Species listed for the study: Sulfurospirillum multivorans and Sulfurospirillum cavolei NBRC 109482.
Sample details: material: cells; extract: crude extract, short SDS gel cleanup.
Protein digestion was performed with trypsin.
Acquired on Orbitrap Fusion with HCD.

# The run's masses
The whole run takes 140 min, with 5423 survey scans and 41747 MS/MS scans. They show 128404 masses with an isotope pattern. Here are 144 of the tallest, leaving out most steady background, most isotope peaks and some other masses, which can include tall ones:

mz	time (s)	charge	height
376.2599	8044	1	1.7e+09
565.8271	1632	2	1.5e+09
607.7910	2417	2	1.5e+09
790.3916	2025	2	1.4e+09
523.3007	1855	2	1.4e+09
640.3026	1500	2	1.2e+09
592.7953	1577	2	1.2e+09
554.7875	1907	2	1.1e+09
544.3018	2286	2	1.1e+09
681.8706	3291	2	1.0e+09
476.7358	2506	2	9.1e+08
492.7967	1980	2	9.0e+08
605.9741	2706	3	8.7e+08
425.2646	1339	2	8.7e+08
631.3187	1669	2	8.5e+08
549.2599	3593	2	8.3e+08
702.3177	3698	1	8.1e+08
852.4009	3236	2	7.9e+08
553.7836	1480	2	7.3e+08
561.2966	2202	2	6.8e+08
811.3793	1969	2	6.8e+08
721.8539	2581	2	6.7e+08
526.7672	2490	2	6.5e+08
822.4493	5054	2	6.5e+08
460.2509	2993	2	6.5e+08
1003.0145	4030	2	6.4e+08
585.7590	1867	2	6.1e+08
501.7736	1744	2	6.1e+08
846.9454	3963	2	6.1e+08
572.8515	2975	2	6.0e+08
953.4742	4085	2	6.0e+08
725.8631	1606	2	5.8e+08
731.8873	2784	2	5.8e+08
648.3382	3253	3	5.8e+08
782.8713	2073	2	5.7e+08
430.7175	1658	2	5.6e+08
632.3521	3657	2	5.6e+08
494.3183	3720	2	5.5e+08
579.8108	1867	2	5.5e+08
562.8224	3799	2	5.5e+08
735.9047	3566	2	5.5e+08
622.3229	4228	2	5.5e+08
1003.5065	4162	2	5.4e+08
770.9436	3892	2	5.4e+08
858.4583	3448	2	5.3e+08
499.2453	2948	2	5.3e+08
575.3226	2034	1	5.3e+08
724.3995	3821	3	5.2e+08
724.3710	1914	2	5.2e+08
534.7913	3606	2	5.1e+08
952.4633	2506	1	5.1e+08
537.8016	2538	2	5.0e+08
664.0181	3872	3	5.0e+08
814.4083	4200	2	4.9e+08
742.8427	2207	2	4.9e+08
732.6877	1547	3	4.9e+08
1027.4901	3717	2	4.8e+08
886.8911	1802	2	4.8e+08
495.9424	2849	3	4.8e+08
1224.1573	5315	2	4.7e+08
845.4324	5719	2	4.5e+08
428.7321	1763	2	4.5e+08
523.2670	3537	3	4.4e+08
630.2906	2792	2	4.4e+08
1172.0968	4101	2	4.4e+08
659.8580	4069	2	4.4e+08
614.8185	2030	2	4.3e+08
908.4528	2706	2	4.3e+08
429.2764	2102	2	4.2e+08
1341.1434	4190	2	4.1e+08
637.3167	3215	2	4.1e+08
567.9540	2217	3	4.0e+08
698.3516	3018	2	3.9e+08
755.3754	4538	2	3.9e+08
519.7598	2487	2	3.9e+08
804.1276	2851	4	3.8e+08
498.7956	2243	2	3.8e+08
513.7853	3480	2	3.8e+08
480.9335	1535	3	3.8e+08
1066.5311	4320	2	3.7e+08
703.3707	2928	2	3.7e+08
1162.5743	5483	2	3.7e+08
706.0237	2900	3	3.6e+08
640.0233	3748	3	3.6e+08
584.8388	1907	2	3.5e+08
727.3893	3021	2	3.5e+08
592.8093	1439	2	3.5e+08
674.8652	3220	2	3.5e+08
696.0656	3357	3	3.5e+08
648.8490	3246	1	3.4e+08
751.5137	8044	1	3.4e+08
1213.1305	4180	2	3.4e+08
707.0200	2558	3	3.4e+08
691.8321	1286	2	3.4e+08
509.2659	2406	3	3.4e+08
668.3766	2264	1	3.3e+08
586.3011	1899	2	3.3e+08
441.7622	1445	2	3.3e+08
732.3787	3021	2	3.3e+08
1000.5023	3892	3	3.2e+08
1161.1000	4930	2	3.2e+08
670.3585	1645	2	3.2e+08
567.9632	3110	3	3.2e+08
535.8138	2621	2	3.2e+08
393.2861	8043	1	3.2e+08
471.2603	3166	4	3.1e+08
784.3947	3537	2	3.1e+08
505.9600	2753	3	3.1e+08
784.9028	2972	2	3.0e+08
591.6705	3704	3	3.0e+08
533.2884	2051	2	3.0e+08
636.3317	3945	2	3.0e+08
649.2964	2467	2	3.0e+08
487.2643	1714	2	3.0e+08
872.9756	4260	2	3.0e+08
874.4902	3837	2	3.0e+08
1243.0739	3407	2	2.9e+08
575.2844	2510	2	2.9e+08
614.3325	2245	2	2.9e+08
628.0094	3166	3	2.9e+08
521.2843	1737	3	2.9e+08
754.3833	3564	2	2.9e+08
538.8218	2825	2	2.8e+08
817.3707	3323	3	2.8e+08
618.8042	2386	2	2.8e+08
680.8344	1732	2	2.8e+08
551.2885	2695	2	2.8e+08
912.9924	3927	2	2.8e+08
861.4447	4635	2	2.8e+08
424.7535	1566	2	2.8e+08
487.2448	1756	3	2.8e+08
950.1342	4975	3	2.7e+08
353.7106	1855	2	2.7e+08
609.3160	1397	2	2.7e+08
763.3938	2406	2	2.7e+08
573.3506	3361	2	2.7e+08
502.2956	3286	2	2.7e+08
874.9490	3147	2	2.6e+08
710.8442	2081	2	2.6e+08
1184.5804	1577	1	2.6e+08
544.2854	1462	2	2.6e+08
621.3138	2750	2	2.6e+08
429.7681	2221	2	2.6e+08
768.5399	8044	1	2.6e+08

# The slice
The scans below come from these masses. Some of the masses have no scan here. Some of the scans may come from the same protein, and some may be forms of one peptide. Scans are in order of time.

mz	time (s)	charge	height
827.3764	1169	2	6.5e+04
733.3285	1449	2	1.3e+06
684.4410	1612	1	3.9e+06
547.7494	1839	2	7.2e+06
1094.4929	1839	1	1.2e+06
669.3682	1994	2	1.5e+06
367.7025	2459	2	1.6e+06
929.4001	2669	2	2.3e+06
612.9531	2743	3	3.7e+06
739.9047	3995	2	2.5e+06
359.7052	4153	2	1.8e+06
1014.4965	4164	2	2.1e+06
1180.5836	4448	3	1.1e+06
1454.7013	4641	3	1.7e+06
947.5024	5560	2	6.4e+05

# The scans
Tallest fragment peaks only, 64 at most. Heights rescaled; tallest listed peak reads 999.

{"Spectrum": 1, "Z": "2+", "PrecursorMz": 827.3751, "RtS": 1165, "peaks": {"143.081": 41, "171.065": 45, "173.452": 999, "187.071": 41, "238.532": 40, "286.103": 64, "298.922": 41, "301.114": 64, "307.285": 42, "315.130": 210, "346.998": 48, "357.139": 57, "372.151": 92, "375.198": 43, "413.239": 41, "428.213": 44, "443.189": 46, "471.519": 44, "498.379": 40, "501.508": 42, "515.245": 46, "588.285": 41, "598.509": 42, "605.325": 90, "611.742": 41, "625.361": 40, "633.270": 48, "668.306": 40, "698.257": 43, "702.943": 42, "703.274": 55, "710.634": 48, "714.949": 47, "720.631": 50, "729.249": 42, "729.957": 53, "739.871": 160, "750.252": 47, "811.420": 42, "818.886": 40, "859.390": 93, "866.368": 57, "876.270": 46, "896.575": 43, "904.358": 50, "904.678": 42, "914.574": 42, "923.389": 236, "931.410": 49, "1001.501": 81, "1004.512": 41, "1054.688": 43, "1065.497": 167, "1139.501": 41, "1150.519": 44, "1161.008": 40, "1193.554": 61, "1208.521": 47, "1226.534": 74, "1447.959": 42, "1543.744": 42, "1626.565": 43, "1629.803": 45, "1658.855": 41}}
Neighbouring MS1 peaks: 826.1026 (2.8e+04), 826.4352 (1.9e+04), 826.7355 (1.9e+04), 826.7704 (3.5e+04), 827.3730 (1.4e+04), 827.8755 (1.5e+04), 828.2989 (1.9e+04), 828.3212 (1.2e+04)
Potential peptides: {"GAGEILLTSM[+15.9949]DC[+57.0215]DGAK": "very low, 35%"}
Explained peaks:
315.130: b4
428.213: b5
1208.521: y11-H2O
1226.534: y11

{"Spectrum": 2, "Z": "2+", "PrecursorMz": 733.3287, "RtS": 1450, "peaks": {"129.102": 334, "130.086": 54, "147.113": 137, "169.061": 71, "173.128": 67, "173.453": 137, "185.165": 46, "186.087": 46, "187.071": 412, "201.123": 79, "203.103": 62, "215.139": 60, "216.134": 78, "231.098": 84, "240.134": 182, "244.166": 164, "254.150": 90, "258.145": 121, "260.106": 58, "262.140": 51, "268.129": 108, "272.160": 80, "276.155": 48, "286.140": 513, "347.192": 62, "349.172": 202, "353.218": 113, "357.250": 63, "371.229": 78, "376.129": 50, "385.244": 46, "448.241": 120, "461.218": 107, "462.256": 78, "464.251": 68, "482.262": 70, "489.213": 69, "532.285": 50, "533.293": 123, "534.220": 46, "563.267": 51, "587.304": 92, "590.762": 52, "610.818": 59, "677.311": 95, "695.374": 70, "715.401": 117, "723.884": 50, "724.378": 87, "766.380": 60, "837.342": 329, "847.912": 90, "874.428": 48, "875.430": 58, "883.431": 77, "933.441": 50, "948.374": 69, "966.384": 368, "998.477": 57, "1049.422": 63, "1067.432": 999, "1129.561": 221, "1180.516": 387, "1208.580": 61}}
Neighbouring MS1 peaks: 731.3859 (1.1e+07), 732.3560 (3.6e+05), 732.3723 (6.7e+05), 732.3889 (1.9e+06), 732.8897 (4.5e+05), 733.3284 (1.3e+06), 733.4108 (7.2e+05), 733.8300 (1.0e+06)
Potential peptides: {"EGVITEC[+57.0215]NDTAEK": "very high, 99%"}
Explained peaks:
129.102: y1-H2O
130.086: y1-NH3
147.113: y1
169.061: b2-H2O
187.071: b2
203.103: internal-TE-CO
215.139: internal-IT
231.098: internal-TE
258.145: a3
268.129: b3-H2O
276.155: y2
286.140: b3
347.192: y3
371.229: internal-GVIT
448.241: y4
482.262: b5-H2O
534.220: y9^2
563.267: y5
590.762: y10^2
677.311: y6
837.342: y7
948.374: y8-H2O
966.384: y8
1049.422: y9-H2O
1067.432: y9
1180.516: y10

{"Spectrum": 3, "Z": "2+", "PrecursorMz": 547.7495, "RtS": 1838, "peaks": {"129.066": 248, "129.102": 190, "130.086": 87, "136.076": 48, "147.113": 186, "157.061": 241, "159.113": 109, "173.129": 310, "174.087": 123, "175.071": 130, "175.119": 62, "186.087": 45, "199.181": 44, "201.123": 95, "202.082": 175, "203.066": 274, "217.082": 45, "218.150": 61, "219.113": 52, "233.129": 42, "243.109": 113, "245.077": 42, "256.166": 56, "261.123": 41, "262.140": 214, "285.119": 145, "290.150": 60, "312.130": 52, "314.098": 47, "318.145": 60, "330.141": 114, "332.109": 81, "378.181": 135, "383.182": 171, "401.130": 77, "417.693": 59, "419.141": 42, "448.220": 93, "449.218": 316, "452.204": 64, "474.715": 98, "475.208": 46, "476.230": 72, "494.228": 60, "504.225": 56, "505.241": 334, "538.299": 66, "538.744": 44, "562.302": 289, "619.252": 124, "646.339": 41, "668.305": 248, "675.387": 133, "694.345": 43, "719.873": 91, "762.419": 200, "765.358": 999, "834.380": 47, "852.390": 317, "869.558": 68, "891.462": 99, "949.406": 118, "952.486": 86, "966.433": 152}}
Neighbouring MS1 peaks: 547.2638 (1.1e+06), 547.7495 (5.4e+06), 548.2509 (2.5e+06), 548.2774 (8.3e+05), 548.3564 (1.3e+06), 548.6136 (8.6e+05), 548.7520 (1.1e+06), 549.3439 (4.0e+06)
Potential peptides: {"GANSPYGWDK": "very high, 99%"}
Explained peaks:
129.066: b2
129.102: y1-H2O
130.086: y1-NH3
136.076: imm. Y
147.113: y1
174.087: internal-NS-CO
186.087: internal-AN
202.082: internal-NS
233.129: internal-PY-CO
243.109: b3
261.123: internal-PY
262.140: y2
312.130: b4-H2O
318.145: internal-PYG
330.141: b4
383.182: y6^2
417.693: y7-H2O^2
448.220: y3
474.715: y8-H2O^2
475.208: y8-NH3^2
504.225: internal-PYGW
505.241: y4
538.744: prec-H2O^2
619.252: internal-PYGWD
668.305: y5
765.358: y6
834.380: y7-H2O
852.390: y7
949.406: y8-NH3
966.433: y8
Likely interfering peptide: SDESLIAC[+57.0215]AK, charge 2, m/z 547.26; its peaks: b2 203.066, y2 218.150, b3 332.109, y3 378.181, b4 419.141, y4 449.218, y5 562.302, y6 675.387, y7 762.419, y8 891.462

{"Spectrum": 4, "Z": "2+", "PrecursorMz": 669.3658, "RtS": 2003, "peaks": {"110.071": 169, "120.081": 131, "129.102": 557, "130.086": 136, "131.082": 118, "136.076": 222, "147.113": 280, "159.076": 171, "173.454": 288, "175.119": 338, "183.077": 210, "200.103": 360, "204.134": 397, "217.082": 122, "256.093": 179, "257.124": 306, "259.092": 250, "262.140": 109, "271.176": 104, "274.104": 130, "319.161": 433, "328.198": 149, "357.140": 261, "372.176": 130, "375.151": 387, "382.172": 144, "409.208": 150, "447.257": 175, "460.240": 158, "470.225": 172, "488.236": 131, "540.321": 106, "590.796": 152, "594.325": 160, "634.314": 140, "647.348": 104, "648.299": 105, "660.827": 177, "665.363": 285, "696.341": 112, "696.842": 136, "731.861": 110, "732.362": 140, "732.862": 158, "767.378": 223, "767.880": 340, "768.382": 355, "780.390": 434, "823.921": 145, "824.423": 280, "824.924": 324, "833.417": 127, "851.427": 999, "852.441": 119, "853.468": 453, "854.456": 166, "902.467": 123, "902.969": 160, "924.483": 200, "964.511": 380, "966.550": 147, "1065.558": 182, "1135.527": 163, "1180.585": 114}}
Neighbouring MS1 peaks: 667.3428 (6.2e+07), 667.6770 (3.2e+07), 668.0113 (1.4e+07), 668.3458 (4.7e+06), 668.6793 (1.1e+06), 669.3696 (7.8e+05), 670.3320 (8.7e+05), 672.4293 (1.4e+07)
Potential peptides: {"EELIGANHSIVR": "very low, 25%"}
Explained peaks:
110.071: imm. H
175.119: y1
259.092: b2
372.176: b3
540.321: y10^2
853.468: y8
966.550: y9

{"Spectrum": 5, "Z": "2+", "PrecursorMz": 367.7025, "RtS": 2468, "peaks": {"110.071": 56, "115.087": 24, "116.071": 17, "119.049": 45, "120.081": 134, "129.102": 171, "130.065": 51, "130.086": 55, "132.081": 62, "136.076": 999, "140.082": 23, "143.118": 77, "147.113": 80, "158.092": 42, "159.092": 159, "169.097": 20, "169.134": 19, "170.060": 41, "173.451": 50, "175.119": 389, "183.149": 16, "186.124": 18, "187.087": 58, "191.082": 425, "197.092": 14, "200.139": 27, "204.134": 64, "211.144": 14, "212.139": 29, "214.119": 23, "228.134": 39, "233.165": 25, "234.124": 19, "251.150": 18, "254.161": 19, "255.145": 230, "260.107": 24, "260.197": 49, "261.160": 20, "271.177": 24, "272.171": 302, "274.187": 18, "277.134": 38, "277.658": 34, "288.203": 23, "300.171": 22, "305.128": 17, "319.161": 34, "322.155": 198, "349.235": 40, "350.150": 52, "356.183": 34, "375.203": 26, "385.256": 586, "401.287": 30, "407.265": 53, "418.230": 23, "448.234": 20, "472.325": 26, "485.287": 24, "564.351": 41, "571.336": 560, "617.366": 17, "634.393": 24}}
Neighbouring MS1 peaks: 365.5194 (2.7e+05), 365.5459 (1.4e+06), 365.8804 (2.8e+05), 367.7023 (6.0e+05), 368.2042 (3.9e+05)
Potential peptides: none found

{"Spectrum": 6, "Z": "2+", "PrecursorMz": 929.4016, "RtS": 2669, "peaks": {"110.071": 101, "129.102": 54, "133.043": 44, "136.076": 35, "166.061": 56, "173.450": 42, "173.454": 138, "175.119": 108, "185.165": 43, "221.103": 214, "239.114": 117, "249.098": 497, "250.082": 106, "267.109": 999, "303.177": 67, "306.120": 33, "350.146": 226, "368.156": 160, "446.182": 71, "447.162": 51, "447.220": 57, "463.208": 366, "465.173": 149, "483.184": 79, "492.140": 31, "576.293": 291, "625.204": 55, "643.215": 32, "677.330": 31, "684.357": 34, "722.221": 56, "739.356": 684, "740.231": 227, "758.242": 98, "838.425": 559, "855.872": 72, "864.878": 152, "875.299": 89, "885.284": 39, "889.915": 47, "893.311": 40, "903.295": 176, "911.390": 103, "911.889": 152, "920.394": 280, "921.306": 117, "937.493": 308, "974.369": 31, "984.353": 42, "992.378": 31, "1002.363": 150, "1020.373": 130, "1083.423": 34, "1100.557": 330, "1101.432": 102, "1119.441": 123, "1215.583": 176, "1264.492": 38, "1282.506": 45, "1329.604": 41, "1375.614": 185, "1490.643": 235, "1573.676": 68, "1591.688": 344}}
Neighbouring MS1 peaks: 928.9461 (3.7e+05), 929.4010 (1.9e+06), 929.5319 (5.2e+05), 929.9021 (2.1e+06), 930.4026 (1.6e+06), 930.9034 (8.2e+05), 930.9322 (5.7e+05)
Potential peptides: {"EHTDC[+57.0215]DYVVYIC[+57.0215]QR": "very high, 99%"}
Explained peaks:
110.071: imm. H
133.043: imm. C(cam)
136.076: imm. Y
175.119: y1
239.114: a2
249.098: b2-H2O
267.109: b2
303.177: y2
350.146: b3-H2O
368.156: b3
446.182: y3-NH3
463.208: y3
465.173: b4-H2O
483.184: b4
492.140: internal-TDC[+57.0215]D
576.293: y4
625.204: b5-H2O
643.215: b5
739.356: y5
740.231: b6-H2O
758.242: b6
838.425: y6
855.872: y13-H2O^2
864.878: y13^2
893.311: a7
903.295: b7-H2O
920.394: prec-H2O^2
921.306: b7
937.493: y7
992.378: a8
1002.363: b8-H2O
1020.373: b8
1100.557: y8
1101.432: b9-H2O
1119.441: b9
1215.583: y9
1264.492: b10-H2O
1282.506: b10
1375.614: y10
1490.643: y11
1573.676: y12-H2O
1591.688: y12

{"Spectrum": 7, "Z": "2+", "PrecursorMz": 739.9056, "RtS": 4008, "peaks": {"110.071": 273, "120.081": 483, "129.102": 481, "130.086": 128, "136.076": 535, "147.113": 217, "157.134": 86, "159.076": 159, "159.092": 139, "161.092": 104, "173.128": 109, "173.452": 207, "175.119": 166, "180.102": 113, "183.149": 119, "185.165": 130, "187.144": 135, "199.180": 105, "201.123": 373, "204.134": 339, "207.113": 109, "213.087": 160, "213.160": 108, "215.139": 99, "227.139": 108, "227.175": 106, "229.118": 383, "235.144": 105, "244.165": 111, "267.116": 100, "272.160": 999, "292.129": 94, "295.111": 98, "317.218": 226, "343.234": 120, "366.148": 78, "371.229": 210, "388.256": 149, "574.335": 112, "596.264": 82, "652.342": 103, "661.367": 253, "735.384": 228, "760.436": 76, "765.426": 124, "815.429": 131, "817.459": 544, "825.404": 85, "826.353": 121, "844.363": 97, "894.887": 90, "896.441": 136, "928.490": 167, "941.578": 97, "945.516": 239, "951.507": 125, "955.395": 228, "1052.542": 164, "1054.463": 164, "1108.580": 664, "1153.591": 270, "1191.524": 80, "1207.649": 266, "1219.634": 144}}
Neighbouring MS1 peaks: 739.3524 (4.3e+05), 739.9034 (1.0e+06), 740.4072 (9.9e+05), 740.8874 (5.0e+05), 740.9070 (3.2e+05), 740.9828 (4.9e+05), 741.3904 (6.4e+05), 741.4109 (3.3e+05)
Potential peptides: {"TGIVYQGVSWAIGK": "very high, 99%"}
Explained peaks:
129.102: y1-H2O
130.086: y1-NH3
136.076: imm. Y
147.113: y1
159.076: b2
159.092: imm. W
185.165: internal-IV-CO
204.134: y2
213.160: internal-IV
244.165: a3
272.160: b3
292.129: internal-YQ
317.218: y3
343.234: a4
371.229: b4
388.256: y4
574.335: y5
661.367: y6
760.436: y7
817.459: y8
928.490: y9-NH3
945.516: y9
1108.580: y10
1207.649: y11

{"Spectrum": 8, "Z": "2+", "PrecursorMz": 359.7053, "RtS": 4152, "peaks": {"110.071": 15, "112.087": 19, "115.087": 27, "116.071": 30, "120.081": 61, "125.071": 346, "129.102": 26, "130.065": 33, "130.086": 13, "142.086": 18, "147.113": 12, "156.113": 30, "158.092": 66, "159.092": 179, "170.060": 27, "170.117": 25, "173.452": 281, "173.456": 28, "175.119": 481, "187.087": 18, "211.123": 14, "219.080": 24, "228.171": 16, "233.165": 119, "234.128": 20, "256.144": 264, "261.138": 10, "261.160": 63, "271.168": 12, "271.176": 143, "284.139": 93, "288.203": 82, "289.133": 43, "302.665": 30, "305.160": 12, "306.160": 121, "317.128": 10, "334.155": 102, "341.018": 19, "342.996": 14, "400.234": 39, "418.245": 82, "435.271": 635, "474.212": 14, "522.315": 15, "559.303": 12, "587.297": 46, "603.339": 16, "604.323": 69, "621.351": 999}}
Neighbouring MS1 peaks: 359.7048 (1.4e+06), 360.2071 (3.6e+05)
Potential peptides: no peptide assigned

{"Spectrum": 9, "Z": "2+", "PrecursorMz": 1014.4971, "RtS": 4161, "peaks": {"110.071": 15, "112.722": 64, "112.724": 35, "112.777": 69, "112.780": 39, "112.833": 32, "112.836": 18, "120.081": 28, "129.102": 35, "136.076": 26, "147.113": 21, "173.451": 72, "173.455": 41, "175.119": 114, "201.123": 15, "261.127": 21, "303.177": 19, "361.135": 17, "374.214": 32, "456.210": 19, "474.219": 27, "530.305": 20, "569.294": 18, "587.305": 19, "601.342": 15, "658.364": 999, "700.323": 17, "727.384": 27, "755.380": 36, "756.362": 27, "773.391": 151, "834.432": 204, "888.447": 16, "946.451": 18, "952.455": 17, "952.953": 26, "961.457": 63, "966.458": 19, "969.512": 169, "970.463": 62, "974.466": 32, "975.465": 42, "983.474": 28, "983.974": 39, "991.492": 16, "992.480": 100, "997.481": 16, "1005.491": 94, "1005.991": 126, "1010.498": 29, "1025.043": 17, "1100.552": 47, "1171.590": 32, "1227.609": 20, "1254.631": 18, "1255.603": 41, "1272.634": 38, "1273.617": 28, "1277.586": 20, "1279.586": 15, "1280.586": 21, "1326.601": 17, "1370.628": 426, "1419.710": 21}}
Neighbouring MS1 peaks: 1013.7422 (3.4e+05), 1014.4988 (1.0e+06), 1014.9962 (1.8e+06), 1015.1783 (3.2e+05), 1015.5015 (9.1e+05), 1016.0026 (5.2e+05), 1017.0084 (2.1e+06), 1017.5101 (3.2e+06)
Potential peptides: unknown

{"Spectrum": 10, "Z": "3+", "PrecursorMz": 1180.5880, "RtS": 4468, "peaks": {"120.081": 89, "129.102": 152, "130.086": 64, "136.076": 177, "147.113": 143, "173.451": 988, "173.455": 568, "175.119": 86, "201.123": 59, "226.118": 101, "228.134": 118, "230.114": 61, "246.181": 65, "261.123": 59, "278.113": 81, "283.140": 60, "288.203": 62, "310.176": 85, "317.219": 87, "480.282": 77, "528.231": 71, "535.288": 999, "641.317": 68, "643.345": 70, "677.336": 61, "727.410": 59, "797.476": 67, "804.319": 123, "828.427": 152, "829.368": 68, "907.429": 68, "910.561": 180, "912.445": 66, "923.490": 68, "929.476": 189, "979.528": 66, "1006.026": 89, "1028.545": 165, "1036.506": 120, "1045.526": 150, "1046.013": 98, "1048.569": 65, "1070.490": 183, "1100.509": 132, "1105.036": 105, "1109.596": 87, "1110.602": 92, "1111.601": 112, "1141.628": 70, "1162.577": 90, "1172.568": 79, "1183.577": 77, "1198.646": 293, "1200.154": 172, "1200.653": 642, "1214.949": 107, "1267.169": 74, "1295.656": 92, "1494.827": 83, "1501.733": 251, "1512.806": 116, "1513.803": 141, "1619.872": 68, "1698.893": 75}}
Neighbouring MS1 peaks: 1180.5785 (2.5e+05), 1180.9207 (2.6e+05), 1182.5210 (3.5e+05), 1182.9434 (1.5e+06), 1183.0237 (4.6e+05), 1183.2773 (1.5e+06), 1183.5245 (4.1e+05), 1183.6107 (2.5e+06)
Potential peptides: no peptide assigned

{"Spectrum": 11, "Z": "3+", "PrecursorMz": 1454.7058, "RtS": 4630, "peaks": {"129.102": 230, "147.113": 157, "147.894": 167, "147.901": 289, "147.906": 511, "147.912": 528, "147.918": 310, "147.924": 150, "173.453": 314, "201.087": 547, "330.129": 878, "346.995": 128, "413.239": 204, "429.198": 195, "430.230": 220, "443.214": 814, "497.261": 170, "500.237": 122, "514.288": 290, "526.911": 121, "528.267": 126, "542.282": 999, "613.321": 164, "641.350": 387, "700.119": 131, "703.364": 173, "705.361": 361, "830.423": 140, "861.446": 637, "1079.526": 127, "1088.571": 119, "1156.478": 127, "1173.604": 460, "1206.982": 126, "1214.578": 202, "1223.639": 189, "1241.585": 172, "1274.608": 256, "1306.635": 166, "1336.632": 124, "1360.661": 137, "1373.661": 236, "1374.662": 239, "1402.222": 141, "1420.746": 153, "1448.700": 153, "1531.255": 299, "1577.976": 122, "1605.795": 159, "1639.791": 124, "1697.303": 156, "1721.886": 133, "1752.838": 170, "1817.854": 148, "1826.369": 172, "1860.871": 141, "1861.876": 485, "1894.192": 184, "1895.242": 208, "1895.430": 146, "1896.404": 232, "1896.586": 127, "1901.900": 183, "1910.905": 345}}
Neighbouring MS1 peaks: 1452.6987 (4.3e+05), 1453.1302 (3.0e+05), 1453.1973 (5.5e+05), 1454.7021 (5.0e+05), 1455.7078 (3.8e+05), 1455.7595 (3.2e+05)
Potential peptides: unassigned

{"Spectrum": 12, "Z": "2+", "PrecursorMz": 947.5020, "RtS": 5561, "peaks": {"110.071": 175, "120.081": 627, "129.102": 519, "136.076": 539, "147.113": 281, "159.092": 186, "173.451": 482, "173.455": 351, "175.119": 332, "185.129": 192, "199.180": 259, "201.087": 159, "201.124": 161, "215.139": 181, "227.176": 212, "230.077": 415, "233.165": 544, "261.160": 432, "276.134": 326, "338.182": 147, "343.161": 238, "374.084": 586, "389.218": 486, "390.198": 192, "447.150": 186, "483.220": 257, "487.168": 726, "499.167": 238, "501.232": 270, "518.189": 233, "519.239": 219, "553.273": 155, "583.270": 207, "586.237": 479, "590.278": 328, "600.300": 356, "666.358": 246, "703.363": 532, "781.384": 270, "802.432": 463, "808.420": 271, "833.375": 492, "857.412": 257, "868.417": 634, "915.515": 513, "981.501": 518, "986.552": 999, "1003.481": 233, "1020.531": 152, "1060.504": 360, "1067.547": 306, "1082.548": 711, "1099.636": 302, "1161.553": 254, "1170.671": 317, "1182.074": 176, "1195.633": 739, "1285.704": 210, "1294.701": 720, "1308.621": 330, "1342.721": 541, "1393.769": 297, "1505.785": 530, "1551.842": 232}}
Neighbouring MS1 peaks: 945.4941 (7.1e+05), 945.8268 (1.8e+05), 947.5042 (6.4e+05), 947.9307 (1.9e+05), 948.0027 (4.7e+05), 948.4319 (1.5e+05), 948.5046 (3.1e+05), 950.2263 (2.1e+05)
Potential peptides: {"DNISAVVLTLSDITNYR": "very high, 99%"}
Explained peaks:
136.076: imm. Y
175.119: y1
230.077: b2
338.182: y2
343.161: b3
483.220: b5-H2O
501.232: b5
553.273: y4
583.270: b6-NH3
600.300: b6
666.358: y5
781.384: y6
868.417: y7
981.501: y8
1082.548: y9
1195.633: y10
1294.701: y11
1393.769: y12
1551.842: y14

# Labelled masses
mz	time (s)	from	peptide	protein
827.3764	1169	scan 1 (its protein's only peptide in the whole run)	GAGEILLTSM[+15.9949]DC[+57.0215]DGAK (only a guess)	hisF, if the peptide is right (rests on one peptide)
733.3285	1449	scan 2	EGVITEC[+57.0215]NDTAEK	Diguanylate cyclase (A0AA86DXB2)
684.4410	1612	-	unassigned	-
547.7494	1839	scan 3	GANSPYGWDK	fdhB2
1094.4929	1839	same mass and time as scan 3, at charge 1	GANSPYGWDK	fdhB2
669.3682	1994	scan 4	EELIGANHSIVR (only a guess)	Diguanylate cyclase (A0AA86DXB2), if the peptide is right
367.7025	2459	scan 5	unassigned	-
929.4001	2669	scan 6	EHTDC[+57.0215]DYVVYIC[+57.0215]QR	Highly acidic protein (A0AA86AJJ5)
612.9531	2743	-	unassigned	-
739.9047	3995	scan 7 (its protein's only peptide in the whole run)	TGIVYQGVSWAIGK	Plasmid segregation protein ParM-like (A0AA86DYA1) (rests on one peptide)
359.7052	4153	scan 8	unassigned	-
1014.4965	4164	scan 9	unassigned	-
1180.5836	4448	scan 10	unassigned	-
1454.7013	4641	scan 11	unassigned	-
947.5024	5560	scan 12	DNISAVVLTLSDITNYR	Diguanylate cyclase (A0AA86DXB2)

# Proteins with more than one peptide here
- Scans 2 and 12: 2 peptides of Diguanylate cyclase (SMUL_0548, A0AA86DXB2). These scans cover residues 370-382 and 454-470 of its 762 residues. Scan 4 may belong here too.